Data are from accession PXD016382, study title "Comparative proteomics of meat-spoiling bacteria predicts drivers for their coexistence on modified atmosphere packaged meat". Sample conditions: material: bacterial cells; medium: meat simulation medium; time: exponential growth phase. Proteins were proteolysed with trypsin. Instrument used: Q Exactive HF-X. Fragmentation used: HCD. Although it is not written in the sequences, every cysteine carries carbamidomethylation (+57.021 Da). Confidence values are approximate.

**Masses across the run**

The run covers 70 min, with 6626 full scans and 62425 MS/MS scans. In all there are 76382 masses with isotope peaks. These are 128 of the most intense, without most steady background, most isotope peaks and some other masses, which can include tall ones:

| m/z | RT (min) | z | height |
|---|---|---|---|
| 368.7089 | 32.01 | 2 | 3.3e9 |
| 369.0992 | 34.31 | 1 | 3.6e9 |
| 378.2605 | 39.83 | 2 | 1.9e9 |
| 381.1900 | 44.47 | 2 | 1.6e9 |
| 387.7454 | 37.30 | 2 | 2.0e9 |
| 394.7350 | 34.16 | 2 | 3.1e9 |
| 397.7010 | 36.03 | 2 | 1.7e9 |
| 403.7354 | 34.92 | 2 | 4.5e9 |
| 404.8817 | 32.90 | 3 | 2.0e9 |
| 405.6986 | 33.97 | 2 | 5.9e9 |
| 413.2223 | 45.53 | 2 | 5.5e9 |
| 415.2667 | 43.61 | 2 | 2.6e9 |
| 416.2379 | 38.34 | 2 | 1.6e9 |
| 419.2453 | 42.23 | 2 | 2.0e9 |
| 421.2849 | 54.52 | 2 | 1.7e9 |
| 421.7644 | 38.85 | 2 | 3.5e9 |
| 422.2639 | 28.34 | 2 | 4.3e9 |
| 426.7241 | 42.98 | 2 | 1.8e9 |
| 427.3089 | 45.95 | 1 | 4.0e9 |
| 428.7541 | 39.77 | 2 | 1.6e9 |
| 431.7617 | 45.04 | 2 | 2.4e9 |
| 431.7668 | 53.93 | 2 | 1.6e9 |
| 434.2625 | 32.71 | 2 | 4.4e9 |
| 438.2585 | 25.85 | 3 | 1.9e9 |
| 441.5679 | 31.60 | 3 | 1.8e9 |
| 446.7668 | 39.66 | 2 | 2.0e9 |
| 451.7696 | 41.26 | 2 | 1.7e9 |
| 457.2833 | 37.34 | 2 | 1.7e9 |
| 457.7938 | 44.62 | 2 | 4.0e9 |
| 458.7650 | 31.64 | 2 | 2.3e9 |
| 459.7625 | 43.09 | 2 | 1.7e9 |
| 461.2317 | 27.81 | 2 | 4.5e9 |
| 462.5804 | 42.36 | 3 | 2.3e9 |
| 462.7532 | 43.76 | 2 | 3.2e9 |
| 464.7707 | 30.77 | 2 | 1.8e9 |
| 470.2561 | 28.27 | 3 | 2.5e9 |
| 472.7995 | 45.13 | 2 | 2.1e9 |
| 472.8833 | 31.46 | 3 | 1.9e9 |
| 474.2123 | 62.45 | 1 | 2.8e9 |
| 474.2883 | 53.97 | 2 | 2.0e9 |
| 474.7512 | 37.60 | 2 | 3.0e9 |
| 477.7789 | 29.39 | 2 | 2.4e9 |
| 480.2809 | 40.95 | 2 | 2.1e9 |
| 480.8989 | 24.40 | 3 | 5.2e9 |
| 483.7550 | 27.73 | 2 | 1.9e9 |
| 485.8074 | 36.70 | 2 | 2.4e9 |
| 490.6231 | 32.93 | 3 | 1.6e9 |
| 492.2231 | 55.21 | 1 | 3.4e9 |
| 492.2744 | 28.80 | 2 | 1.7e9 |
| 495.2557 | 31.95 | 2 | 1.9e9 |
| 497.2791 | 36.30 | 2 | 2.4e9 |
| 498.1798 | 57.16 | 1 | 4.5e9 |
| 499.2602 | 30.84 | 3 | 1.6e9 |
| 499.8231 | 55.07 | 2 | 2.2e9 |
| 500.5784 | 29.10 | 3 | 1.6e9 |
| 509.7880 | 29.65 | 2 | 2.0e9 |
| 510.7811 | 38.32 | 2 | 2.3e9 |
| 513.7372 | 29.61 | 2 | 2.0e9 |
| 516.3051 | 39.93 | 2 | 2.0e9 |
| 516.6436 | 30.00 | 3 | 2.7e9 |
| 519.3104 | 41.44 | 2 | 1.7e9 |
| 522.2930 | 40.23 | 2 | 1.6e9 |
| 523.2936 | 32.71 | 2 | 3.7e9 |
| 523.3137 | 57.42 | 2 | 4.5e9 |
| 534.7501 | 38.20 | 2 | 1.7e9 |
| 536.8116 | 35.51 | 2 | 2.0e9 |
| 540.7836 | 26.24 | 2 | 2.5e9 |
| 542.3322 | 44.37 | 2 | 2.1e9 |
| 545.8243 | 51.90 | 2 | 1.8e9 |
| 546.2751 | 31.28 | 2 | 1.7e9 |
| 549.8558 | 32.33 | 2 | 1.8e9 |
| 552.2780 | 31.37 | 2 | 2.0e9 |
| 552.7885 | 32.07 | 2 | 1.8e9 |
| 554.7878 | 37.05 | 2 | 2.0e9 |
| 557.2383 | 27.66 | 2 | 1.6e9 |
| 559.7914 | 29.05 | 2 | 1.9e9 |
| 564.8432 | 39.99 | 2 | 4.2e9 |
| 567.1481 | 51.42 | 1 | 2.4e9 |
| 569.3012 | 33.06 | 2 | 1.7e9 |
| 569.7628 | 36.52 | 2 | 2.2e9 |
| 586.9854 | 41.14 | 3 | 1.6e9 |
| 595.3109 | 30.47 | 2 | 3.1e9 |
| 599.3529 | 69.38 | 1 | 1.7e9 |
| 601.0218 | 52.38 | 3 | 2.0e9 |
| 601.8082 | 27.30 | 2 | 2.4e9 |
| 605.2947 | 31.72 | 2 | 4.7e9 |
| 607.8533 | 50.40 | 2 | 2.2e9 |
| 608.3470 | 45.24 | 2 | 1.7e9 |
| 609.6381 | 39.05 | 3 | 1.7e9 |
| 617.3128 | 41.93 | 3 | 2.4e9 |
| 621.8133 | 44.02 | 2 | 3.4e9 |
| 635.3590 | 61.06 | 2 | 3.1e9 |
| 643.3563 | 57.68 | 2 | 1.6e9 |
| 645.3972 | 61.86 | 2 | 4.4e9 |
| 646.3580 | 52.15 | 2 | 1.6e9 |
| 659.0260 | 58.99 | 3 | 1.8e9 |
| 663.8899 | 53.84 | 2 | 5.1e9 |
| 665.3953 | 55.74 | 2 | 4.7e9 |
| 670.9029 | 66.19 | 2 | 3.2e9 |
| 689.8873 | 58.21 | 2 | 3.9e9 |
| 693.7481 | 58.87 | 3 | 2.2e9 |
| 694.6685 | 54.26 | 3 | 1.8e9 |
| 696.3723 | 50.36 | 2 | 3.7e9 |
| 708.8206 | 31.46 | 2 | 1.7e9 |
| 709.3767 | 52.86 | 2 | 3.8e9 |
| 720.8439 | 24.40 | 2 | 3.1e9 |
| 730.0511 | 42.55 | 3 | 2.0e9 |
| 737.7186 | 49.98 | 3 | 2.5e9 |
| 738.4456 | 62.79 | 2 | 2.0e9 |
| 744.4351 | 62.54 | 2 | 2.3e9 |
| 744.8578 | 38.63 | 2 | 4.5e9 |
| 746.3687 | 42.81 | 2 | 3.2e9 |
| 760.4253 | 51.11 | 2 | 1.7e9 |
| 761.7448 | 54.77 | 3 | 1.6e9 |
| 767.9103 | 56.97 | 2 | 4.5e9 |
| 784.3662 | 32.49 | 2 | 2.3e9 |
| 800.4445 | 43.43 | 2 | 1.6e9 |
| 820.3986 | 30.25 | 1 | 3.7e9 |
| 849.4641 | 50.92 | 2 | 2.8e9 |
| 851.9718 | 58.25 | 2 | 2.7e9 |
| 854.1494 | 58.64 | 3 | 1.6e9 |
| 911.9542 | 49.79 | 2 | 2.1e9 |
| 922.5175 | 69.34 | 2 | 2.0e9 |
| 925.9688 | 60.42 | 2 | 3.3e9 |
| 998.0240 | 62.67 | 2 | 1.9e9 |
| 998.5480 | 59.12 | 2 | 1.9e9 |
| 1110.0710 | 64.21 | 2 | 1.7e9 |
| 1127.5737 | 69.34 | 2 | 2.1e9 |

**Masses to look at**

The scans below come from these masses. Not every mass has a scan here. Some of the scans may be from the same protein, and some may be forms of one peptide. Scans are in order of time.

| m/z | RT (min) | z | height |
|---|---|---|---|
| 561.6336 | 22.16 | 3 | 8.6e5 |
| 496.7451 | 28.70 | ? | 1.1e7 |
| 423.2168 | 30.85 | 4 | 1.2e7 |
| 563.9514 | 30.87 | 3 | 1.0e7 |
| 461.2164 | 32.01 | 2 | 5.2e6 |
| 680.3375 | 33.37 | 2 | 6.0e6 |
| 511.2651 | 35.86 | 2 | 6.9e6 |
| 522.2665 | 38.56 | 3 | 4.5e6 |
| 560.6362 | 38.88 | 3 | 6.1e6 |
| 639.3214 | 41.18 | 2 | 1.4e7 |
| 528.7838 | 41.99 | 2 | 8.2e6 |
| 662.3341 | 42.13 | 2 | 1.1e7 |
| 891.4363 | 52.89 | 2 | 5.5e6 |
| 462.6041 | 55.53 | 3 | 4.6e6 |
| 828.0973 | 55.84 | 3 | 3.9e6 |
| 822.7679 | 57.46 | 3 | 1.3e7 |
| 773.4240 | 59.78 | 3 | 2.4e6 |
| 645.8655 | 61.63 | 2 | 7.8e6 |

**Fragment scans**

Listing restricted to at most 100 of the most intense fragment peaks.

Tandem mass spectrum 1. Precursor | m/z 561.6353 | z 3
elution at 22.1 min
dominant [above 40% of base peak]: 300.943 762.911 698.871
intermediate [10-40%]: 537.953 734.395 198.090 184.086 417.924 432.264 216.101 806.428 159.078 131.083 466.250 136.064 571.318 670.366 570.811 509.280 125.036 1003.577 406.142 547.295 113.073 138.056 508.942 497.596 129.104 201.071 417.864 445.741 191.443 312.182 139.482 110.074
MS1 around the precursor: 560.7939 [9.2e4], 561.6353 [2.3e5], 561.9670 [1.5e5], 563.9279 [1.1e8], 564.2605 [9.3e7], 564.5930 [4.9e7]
Peptide: no reliable match

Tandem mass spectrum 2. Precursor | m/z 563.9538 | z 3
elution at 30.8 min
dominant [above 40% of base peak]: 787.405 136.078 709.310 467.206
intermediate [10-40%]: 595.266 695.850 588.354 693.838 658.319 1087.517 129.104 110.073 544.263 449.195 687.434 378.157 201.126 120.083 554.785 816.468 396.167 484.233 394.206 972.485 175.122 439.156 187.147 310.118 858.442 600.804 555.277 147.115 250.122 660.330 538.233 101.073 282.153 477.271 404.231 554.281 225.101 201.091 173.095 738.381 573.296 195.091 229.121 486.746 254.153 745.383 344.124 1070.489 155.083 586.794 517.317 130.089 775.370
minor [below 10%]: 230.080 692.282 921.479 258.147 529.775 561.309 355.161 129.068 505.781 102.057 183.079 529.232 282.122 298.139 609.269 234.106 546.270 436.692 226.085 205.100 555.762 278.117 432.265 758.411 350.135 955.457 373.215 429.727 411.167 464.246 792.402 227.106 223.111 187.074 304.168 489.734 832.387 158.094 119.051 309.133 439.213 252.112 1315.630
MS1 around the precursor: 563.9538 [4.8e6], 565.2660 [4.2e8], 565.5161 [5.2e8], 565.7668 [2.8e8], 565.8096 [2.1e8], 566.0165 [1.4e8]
Peptide: EAVAFNHYGKPEAEK
Chance of being right: 99%
Lower-ranked matches: nothing close
From: YlbF family regulator (RAK27_06450, A0AAW9JRZ7)
Peak labels: a1 102.057 | imm H 110.073 | imm F 120.083 | y1-H2O 129.104 | y1-NH3 130.089 | imm Y 136.078 | y1 147.115 | a2 173.095 | b2-H2O 183.079 | b2 201.091 | y2-H2O 258.147 | y9++ 529.775 | y5-H2O 555.277 | y5 573.296 | y10++ 586.794 | y11++ 660.330 | y12++ 695.850 | y13++ 745.383 | y7 758.411 | y8 921.479

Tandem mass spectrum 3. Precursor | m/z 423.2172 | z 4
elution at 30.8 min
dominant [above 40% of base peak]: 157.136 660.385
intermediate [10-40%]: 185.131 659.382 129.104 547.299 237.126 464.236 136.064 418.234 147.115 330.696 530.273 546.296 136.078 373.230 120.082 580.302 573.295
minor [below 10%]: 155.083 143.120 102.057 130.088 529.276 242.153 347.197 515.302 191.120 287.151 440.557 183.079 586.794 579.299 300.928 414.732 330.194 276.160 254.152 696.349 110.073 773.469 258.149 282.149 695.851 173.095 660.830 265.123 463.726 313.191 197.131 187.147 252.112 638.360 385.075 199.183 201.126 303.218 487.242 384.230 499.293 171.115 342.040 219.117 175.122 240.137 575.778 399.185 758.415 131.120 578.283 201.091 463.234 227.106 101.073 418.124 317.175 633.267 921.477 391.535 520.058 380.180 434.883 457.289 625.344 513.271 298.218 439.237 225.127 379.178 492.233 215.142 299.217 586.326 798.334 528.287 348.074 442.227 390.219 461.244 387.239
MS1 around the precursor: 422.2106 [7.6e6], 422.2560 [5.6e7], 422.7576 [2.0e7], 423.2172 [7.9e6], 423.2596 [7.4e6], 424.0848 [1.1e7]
Same neutral mass as scan 2, at another charge and at about the same time. The peaks in common include that scan's b2, y1, y5, y7, y8, y10++ and y12++.
Peptide: EAVAFNHYGKPEAEK
Chance of being right: 99%
Lower-ranked matches: nothing close
From: YlbF family regulator (RAK27_06450, A0AAW9JRZ7)
Peak labels: a1 102.057 | imm H 110.073 | imm F 120.082 | y1-H2O 129.104 | y1-NH3 130.088 | imm Y 136.078 | y1 147.115 | a2 173.095 | b2-H2O 183.079 | b2 201.091 | y2-H2O 258.149 | y2 276.160 | b3-H2O 282.149 | y5++ 287.151 | y3 347.197 | y10+++ 391.535 | y11+++ 440.557 | y8++ 461.244 | y12+++ 464.236 | y5 573.295 | y10-NH3++ 578.283 | y10++ 586.794 | y12++ 695.851 | y12++ isotope 696.349 | y7 758.415 | y8 921.477

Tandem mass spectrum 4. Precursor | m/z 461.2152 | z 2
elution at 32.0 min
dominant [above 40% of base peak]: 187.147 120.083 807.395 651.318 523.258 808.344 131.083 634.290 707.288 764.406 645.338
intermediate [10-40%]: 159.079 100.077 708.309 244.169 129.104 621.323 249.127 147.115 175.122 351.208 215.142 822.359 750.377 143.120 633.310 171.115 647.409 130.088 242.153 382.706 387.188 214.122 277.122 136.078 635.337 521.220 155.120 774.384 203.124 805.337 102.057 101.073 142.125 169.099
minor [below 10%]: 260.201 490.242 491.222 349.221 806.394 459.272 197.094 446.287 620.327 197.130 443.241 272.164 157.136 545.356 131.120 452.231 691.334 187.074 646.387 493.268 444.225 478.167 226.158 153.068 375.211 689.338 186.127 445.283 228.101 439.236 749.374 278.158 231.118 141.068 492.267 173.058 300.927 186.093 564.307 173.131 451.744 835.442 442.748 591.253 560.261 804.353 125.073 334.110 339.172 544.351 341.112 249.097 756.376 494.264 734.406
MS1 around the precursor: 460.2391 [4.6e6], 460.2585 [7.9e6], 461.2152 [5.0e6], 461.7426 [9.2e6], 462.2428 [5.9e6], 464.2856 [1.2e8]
Peptide: VNSMDMPK
Chance of being right: 90%
Lower-ranked matches: nothing close
From: Primosomal protein DnaI (dnaI, A0AAW9JTC8)
Peak labels: y1-H2O 129.104 | y1-NH3 130.088 | y1 147.115 | a2 186.127 | b2-NH3 197.094 | b2 214.122 | y2-H2O 226.158 | y2 244.169 | y3 375.211 | y4 490.242 | y6 708.309 | y7-H2O 804.353 | y7-NH3 805.337 | y7 822.359

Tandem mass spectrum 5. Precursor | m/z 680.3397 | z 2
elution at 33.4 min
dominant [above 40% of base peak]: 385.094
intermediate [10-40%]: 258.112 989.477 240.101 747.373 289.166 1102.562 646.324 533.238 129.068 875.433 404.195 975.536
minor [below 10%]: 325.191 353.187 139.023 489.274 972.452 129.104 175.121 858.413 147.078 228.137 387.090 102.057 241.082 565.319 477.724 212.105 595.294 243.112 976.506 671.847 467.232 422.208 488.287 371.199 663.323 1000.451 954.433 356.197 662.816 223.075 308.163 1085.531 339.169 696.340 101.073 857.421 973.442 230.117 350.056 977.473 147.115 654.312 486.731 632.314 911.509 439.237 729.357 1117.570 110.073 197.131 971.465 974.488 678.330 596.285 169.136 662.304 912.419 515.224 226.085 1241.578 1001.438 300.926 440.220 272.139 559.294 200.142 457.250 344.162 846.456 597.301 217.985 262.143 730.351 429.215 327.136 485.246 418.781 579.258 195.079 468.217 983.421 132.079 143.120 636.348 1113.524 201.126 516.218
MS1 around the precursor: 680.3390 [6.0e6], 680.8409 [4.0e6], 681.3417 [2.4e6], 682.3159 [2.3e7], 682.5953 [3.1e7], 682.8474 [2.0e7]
Peptide: EQINQTLEDNR
Chance of being right: 99%
Lower-ranked matches: nothing close
From: YlbF family regulator (RAK27_06450, A0AAW9JRZ7)
Peak labels: imm Q 101.073 | a1 102.057 | y1 175.121 | internal IN-CO 200.142 | internal IN 228.137 | a2 230.117 | b2-H2O 240.101 | b2-NH3 241.082 | internal NQ 243.112 | b2 258.112 | y2-NH3 272.139 | y2 289.166 | internal NQT 344.162 | b3-H2O 353.187 | internal QIN 356.197 | b3 371.199 | y3 404.195 | y7-H2O++ 429.215 | a4 457.250 | b4-H2O 467.232 | b4-NH3 468.217 | b4 485.246 | y8-NH3++ 486.731 | y4-H2O 515.224 | y4 533.238 | b5-H2O 595.294 | y5 646.324 | b6-H2O 696.340 | y6-H2O 729.357 | y6-NH3 730.351 | y6 747.373 | y7-H2O 857.421 | y7-NH3 858.413 | y7 875.433 | y8-H2O 971.465 | y8-NH3 972.452 | y8 989.477 | y9-NH3 1085.531 | y9 1102.562

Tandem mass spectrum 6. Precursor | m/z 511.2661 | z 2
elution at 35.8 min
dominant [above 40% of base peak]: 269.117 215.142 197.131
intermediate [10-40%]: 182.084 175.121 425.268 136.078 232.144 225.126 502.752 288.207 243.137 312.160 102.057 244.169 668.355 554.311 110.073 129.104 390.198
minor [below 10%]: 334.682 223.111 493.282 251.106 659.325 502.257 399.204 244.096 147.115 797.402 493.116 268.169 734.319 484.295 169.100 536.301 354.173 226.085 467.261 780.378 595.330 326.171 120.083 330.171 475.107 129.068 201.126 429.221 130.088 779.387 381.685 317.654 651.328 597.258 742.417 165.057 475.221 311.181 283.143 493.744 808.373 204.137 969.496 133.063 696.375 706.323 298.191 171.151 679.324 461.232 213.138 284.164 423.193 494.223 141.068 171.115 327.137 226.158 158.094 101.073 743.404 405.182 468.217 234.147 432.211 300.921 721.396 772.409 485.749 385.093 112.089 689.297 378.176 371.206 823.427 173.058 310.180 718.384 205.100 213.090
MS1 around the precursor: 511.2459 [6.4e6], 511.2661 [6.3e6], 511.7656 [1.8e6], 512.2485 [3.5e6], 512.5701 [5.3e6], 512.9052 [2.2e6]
Peptide: (pyro)-QLENEHLR
Chance of being right: 99%
Lower-ranked matches: nothing close
From: Primosomal protein DnaI (dnaI, A0AAW9JTC8)
Peak labels: imm Q 101.073 | imm E 102.057 | imm H 110.073 | imm R-NH3 112.089 | y1-NH3 158.094 | y1 175.121 | a2 197.131 | b2 225.126 | y2 288.207 | y5++ 334.682 | b3 354.173 | y6-H2O++ 390.198 | y6++ 399.204 | y3 425.268 | b4 468.217 | precursor-H2O++ 502.257 | precursor-NH3++ 502.752 | y4-H2O 536.301 | y4 554.311 | b5 597.258 | y5-NH3 651.328 | y5 668.355 | a6 706.323 | b6 734.319 | y6-H2O 779.387 | y6-NH3 780.378 | y6 797.402

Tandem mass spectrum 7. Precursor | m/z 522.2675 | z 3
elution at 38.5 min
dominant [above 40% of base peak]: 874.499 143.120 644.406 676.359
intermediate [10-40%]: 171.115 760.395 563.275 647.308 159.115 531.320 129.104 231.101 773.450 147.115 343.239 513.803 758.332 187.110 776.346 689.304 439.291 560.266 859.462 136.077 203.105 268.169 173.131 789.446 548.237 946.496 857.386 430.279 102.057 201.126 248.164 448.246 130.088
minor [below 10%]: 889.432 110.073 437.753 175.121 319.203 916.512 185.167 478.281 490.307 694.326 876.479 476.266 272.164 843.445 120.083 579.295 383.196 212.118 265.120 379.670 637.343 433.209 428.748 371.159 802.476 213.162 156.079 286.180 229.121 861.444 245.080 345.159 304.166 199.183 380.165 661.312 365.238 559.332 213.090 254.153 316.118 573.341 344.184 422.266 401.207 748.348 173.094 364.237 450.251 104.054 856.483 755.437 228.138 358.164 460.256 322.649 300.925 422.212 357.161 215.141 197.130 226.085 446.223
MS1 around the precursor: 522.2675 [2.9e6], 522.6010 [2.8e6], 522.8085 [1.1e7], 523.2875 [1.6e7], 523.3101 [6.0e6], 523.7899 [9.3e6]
Peptide: MRGTNESLLDEATK
Chance of being right: 99%
Lower-ranked matches: nothing close
From: YlbF family regulator (RAK27_06450, A0AAW9JRZ7)
Peak labels: imm E 102.057 | imm M 104.054 | y1-H2O 129.104 | y1-NH3 130.088 | y1 147.115 | y2 248.164 | internal DEA 316.118 | y3 319.203 | b6++ 345.159 | internal LDE 358.164 | b7-H2O++ 379.670 | b7-NH3++ 380.165 | b4 446.223 | y4 448.246 | b5 560.266 | y5 563.275 | y6 676.359 | a7 748.348 | b7-H2O 758.332 | b7 776.346 | y7 789.446 | y8 876.479 | b8 889.432
Further peaks fit a co-eluting peptide: AVTELTSPVK/2 at m/z 522.81, with b2 171.115 | b3 272.164 | y3 343.239 | b4 401.207 | y5 531.320 | y6 644.406 | y7 773.450 | y8 874.499

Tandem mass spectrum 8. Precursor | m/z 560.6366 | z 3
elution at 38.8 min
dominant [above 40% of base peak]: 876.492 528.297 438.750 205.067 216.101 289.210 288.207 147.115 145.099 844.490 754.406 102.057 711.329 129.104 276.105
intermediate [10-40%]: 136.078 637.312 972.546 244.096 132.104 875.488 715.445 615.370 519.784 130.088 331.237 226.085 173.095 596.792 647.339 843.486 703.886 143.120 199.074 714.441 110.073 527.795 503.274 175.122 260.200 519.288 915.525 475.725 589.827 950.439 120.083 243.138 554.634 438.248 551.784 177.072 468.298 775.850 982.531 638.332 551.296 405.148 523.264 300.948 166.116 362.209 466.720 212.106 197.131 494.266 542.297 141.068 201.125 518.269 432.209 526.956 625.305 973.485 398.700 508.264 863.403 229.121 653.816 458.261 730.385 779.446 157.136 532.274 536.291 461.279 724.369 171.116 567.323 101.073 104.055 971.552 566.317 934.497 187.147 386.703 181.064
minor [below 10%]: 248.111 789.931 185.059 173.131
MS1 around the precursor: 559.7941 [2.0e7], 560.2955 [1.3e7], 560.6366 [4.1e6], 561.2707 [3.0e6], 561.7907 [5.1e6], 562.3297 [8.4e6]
Peptide: TATLDKFQLTDDRR
Chance of being right: 90%
Lower-ranked matches: nothing close
From: Primosomal protein DnaI (dnaI, A0AAW9JTC8)
Peak labels: imm Q 101.073 | imm F 120.083 | a2 145.099 | y2++ 166.116 | b2 173.095 | y1 175.122 | y12+++ 503.274 | y13+++ 526.956 | precursor-H2O+++ 554.634 | y9++ 589.827 | y10-H2O++ 638.332 | y10++ 647.339 | y11++ 703.886 | y12++ 754.406 | y13++ 789.931
Further peaks fit a co-eluting peptide: M(ox)GAEVFHALK/2 at m/z 559.79, with y1 147.115 | b2 205.067 | y2 260.200 | b3 276.105 | y3 331.237 | b4 405.148 | y4 468.298 | y5 615.370 | y6 714.441 | y7 843.486 | y9 971.552

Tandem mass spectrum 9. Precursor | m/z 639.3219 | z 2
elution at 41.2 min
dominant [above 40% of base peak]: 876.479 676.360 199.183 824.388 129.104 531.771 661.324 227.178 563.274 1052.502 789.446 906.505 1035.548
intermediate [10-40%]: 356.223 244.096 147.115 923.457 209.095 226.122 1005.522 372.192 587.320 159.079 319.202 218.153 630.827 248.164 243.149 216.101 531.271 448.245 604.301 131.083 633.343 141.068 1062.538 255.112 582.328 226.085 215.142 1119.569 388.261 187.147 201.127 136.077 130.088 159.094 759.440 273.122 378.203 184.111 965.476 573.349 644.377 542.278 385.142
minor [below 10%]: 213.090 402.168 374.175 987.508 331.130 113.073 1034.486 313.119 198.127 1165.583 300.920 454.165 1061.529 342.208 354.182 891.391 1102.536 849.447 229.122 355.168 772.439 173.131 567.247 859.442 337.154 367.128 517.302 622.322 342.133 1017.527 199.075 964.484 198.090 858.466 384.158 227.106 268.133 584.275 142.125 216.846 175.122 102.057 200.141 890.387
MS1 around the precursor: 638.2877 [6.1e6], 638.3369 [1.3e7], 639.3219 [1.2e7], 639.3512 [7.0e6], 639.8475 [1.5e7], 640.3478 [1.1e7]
Compared with scan 7, the neutral mass is about 287.15 Da lighter. Recurring here: that scan's y1, y2, y3, y4, y5, y6, y7 and y8. Moved by the same mass: scan 7's b5 to 273.122 (b3 here).
Peptide: GTNESLLDEATK
Chance of being right: 99%
Lower-ranked matches: nothing close
From: YlbF family regulator (RAK27_06450, A0AAW9JRZ7)
Peak labels: imm E 102.057 | y1-H2O 129.104 | y1-NH3 130.088 | a2 131.083 | b2-H2O 141.068 | y1 147.115 | b2 159.079 | y2 248.164 | b3-H2O 255.112 | b3 273.122 | internal NES-H2O 313.119 | y3 319.202 | internal NES 331.130 | internal LLD 342.208 | a4 374.175 | b4-H2O 384.158 | b4-NH3 385.142 | b4 402.168 | y4 448.245 | y5 563.274 | b6-H2O 584.275 | y6 676.360 | y7 789.446 | y8-H2O 858.466 | y8 876.479 | y9-H2O 987.508 | y9 1005.522 | y10-NH3 1102.536 | y10 1119.569
Further peaks fit a co-eluting peptide: IIEVYGPESSGK/2 at m/z 639.85, with b2 227.178 | b3 356.223 | y4 378.203 | y6 604.301 | y7 661.324 | b7 772.439 | y8 824.388 | y9 923.457 | y10 1052.502 | y11 1165.583

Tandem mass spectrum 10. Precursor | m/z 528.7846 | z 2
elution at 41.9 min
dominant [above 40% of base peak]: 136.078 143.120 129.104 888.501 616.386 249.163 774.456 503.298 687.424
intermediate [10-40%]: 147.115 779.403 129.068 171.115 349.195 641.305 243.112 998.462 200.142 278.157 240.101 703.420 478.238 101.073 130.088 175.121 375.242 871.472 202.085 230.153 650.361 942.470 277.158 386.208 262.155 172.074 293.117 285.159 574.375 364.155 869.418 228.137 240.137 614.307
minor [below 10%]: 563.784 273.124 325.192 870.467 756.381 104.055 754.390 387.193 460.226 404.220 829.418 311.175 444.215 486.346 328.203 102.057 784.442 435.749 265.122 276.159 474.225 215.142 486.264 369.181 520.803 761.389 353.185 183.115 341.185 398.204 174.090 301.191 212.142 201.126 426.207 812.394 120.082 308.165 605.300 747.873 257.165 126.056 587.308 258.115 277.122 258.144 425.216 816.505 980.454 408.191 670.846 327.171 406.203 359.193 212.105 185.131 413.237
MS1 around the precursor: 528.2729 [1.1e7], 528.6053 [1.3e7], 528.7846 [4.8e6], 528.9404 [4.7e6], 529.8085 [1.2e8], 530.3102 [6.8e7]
Peptide: LYEFVQEK isolated at M+1
Chance of being right: 90%
Lower-ranked matches: nothing close
From: Primosomal protein DnaI (dnaI, A0AAW9JTC8)
Peak labels: imm Q 101.073 | imm E 102.057 | imm F 120.082 | y1-H2O 129.104 | y1-NH3 130.088 | imm Y 136.078 | y1 147.115 | a2 249.163 | y2 276.159 | b2 277.158 | y3-H2O 386.208 | y3-NH3 387.193 | y3 404.220 | b3 406.203 | y4-NH3 486.264 | y5 650.361 | y6-H2O 761.389 | y6 779.403 | y7 942.470

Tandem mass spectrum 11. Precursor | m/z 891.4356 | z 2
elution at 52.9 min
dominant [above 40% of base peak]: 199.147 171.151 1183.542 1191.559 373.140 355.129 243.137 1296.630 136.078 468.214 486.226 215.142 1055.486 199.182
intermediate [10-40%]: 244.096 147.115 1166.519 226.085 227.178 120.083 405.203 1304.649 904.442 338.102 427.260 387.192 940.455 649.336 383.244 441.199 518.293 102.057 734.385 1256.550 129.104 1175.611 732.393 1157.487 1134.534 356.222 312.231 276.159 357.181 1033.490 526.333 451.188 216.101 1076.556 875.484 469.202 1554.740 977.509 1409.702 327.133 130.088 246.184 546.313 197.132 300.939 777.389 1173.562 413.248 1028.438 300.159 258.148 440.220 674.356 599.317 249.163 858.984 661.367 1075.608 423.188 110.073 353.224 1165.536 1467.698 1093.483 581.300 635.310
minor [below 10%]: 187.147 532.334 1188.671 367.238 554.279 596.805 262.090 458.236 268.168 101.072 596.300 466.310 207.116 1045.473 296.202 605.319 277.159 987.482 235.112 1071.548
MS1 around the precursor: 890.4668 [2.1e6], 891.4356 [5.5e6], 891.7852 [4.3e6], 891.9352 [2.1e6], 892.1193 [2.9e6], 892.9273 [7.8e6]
Peptide: ENELIQDYQMIEEK
Chance of being right: 90%
Lower-ranked matches: nothing close
From: YlbF family regulator (RAK27_06450, A0AAW9JRZ7)
Peak labels: imm Q 101.072 | a1 102.057 | y1-H2O 129.104 | y1-NH3 130.088 | imm Y 136.078 | y1 147.115 | a2 216.101 | b2-H2O 226.085 | b2 244.096 | y2-H2O 258.148 | y2 276.159 | b3-H2O 355.129 | internal ELI 356.222 | internal NEL 357.181 | b3 373.140 | y3-H2O 387.192 | y3 405.203 | b4-H2O 468.214 | b4-NH3 469.202 | b4 486.226 | y4 518.293 | b5-H2O 581.300 | b5 599.317 | y5 649.336 | y6 777.389 | y7 940.455 | y8 1055.486 | y9-H2O 1165.536 | y9-NH3 1166.519 | y9 1183.542 | y10 1296.630
Further peaks fit a co-eluting peptide: VVLTASQGQSFSYIGTEGDWYHVK/3 at m/z 891.45, with b2 199.147 | y2 246.184 | b3 312.231 | y3 383.244 | y4 546.313 | y5 732.393 | y7 904.442 | y8 1033.490 | y9 1134.534 | y10 1191.559 | y11 1304.649 | y13 1554.740

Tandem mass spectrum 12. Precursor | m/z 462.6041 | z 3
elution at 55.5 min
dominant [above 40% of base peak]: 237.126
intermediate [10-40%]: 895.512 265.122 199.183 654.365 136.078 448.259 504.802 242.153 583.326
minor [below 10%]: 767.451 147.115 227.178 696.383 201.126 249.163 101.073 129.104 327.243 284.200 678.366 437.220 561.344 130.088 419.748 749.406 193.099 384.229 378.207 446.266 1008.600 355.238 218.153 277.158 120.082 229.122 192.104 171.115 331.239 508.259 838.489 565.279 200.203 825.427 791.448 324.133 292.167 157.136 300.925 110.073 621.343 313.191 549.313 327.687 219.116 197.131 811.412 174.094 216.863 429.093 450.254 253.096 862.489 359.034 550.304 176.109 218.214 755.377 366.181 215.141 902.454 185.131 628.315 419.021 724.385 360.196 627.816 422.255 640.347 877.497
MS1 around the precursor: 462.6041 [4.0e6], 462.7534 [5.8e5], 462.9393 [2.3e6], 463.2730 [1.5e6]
Peptide: TYLLGAIAHDLAK
Chance of being right: 99%
Lower-ranked matches: nothing close
From: Primosomal protein DnaI (dnaI, A0AAW9JTC8)
Peak labels: imm H 110.073 | y1-H2O 129.104 | y1-NH3 130.088 | imm Y 136.078 | y1 147.115 | internal AI-CO 157.136 | internal LG 171.115 | internal AI 185.131 | internal LL-CO 199.183 | y2-NH3 201.126 | y2 218.153 | internal LL 227.178 | internal DL 229.122 | a2 237.126 | internal LGA 242.153 | internal YL-CO 249.163 | internal HD 253.096 | b2 265.122 | internal YL 277.158 | internal LLG 284.200 | y5++ 292.167 | internal GAIA 313.191 | internal AHD 324.133 | y6++ 327.687 | y3 331.239 | internal LLGA 355.238 | b3-H2O 360.196 | internal HDL 366.181 | b3 378.207 | y7++ 384.229 | y8++ 419.748 | internal IAHD 437.220 | y4 446.266 | y9++ 448.259 | y10++ 504.802 | y11++ 561.344 | y5 583.326 | y6 654.365 | y7 767.451 | y8 838.489 | y9-H2O 877.497 | y9 895.512 | y10 1008.600

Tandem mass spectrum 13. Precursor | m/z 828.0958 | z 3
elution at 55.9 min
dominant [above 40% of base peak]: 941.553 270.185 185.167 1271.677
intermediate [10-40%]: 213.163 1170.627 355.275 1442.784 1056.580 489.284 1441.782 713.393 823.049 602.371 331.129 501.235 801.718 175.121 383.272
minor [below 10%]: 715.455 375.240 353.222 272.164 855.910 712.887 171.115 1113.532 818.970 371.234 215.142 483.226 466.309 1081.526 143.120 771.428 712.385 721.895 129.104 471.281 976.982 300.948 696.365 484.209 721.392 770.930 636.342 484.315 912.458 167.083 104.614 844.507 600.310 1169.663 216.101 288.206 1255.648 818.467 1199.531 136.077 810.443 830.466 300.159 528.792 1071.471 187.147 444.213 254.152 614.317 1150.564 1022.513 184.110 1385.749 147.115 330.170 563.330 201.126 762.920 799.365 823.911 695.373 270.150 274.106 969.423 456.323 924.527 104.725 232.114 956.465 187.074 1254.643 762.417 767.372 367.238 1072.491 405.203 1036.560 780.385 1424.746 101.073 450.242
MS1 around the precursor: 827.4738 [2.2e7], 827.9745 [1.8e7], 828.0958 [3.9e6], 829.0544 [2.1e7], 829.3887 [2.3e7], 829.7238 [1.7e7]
Peptide: LTDLLKENELIQDYQM(ox)IEEK isolated at M+1
Chance of being right: 45%
Lower-ranked matches: none of these [55%]
From: YlbF family regulator (RAK27_06450, A0AAW9JRZ7), if the peptide is right
Peak labels: imm Q 101.073 | y1-H2O 129.104 | imm Y 136.077 | y1 147.115 | a2 187.147 | b2 215.142 | b3 330.170 | y3 405.203 | b9++ 528.792 | y7 956.465 | b9 1056.580 | y8 1071.471 | b10 1169.663 | y9 1199.531

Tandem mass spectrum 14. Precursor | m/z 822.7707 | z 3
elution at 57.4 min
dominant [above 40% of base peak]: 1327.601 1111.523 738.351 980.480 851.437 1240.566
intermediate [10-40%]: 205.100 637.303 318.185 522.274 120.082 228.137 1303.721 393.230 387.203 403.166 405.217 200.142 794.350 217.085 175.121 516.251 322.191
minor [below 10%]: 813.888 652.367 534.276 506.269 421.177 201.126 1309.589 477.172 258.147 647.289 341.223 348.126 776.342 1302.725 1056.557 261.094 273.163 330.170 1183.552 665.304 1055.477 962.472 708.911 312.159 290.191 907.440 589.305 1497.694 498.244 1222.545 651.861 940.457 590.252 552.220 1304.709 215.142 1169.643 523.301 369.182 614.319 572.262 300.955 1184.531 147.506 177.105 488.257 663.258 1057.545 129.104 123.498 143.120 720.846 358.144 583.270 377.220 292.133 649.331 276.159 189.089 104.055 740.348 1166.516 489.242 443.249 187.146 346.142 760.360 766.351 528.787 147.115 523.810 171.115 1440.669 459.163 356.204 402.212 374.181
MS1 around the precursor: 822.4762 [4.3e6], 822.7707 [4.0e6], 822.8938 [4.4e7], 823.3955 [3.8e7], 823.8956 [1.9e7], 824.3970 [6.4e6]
Peptide: LTDLLKENELIQDYQMIEEK isolated at M+1
Chance of being right: 90%
Lower-ranked matches: nothing close
From: YlbF family regulator (RAK27_06450, A0AAW9JRZ7)
Peak labels: imm M 104.055 | y1-H2O 129.104 | y1 147.115 | a2 187.146 | b2 215.142 | y2-H2O 258.147 | y2 276.159 | b3-H2O 312.159 | b3 330.170 | b4 443.249 | b9++ 528.787 | y9-H2O++ 583.270 | y5 649.331 | y6-NH3 760.360 | y7 940.457 | y8 1055.477 | b9 1056.557 | y9-NH3 1166.516 | b10 1169.643 | y9 1183.552

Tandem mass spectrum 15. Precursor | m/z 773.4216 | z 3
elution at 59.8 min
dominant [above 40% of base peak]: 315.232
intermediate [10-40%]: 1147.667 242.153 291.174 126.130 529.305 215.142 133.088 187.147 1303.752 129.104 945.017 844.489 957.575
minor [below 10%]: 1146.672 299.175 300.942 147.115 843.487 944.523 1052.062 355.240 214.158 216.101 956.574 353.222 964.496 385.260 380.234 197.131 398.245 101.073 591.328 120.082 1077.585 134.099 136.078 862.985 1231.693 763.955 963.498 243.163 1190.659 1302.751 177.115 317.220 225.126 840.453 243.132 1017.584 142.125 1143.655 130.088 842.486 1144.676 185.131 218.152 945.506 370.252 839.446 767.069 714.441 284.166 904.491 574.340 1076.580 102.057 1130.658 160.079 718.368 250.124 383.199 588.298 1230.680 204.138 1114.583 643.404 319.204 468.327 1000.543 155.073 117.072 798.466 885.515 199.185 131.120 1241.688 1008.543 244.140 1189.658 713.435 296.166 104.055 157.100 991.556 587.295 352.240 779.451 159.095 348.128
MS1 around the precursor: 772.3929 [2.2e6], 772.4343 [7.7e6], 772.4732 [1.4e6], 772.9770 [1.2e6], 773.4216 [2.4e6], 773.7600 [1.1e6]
Peptide: LTSQYEQLIQEVLKDPDVAK isolated at M+1
Chance of being right: 99%
Lower-ranked matches: nothing close
From: Primosomal protein DnaI (dnaI, A0AAW9JTC8)
Peak labels: imm Q 101.073 | imm E 102.057 | y1-H2O 129.104 | y1-NH3 130.088 | imm Y 136.078 | y1 147.115 | a2 187.147 | b2-H2O 197.131 | b2 215.142 | y2 218.152 | b3-H2O 284.166 | y3 317.220 | y5 529.305 | y14++ 798.466 | y15++ 862.985 | y8 885.515 | y16++ 944.523 | y16++ isotope 945.017 | b8 963.498 | b8 isotope 964.496 | y17++ 1008.543 | y18++ 1052.062 | b9 1076.580 | b9 isotope 1077.585 | y11 1241.688

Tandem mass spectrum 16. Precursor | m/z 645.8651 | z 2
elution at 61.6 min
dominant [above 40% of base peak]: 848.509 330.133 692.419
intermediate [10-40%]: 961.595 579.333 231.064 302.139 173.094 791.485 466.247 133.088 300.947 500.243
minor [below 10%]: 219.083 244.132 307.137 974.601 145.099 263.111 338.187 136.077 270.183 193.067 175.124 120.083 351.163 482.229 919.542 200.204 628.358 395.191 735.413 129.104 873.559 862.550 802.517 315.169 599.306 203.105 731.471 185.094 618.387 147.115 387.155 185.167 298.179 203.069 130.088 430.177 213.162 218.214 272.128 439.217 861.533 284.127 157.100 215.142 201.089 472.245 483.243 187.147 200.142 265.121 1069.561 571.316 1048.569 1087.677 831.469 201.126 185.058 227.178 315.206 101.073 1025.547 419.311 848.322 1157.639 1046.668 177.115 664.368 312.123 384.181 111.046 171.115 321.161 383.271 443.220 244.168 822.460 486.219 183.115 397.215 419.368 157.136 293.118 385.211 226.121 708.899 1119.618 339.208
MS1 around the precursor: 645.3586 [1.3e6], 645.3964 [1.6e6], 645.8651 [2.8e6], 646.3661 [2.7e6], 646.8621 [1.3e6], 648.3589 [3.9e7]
Peptide: DDVLGVILQYR
Chance of being right: 99%
Lower-ranked matches: nothing close
From: Primosomal protein DnaI (dnaI, A0AAW9JTC8)
Peak labels: imm Q 101.073 | internal GV-CO 129.104 | imm Y 136.077 | internal GV 157.100 | internal LG 171.115 | y1 175.124 | internal VL-CO 185.167 | a2 203.069 | internal VL 213.162 | internal IL 227.178 | b2 231.064 | internal VLG 270.183 | a3 302.139 | b3-H2O 312.123 | y2-NH3 321.161 | b3 330.133 | y2 338.187 | internal LGVI 383.271 | internal DVLG 385.211 | b4 443.220 | y3 466.247 | a5 472.245 | b5-H2O 482.229 | b5 500.243 | a6 571.316 | y4 579.333 | b6 599.306 | y5 692.419 | y6 791.485 | y7 848.509 | y8 961.595
Further peaks fit a co-eluting peptide: TTLTAAIATVLSK/2 at m/z 645.40, with y1 147.115 | b2 203.105 | y6 618.387 | y7 731.471 | y8 802.517 | y10 974.601

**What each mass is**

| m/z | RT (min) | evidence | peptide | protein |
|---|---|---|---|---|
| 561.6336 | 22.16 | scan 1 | unassigned | - |
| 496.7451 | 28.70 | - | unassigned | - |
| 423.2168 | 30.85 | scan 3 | EAVAFNHYGKPEAEK | YlbF family regulator (A0AAW9JRZ7) |
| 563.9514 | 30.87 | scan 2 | EAVAFNHYGKPEAEK | YlbF family regulator (A0AAW9JRZ7) |
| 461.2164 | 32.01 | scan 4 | VNSMDMPK | dnaI |
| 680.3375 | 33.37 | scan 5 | EQINQTLEDNR | YlbF family regulator (A0AAW9JRZ7) |
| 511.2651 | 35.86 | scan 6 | (pyro)-QLENEHLR | dnaI |
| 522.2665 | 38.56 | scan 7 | MRGTNESLLDEATK | YlbF family regulator (A0AAW9JRZ7) |
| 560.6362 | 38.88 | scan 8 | TATLDKFQLTDDRR | dnaI |
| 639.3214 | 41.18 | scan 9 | GTNESLLDEATK | YlbF family regulator (A0AAW9JRZ7) |
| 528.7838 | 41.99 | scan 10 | LYEFVQEK isolated at M+1 | dnaI |
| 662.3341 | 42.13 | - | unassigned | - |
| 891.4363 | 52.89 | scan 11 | ENELIQDYQMIEEK | YlbF family regulator (A0AAW9JRZ7) |
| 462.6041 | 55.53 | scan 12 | TYLLGAIAHDLAK | dnaI |
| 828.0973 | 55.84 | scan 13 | LTDLLKENELIQDYQM(ox)IEEK isolated at M+1 (only a guess) | YlbF family regulator (A0AAW9JRZ7), if the peptide is right |
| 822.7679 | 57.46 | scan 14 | LTDLLKENELIQDYQMIEEK isolated at M+1 | YlbF family regulator (A0AAW9JRZ7) |
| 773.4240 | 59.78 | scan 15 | LTSQYEQLIQEVLKDPDVAK isolated at M+1 | dnaI |
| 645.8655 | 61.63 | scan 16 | DDVLGVILQYR | dnaI |

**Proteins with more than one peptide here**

- Scans 2, 3, 5, 7, 9, 11 and 14: 6 peptides of YlbF family regulator (RAK27_06450, A0AAW9JRZ7). These scans cover residues 1-14, 20-39, 59-73 and 119-129 of its 129 residues. Scan 13 may belong here too.
- Scans 4, 6, 8, 10, 12, 15 and 16: 7 peptides of Primosomal protein DnaI (dnaI, A0AAW9JTC8). These scans cover residues 17-36, 57-64, 112-119, 123-136, 171-183, 238-248 and 265-272 of its 308 residues.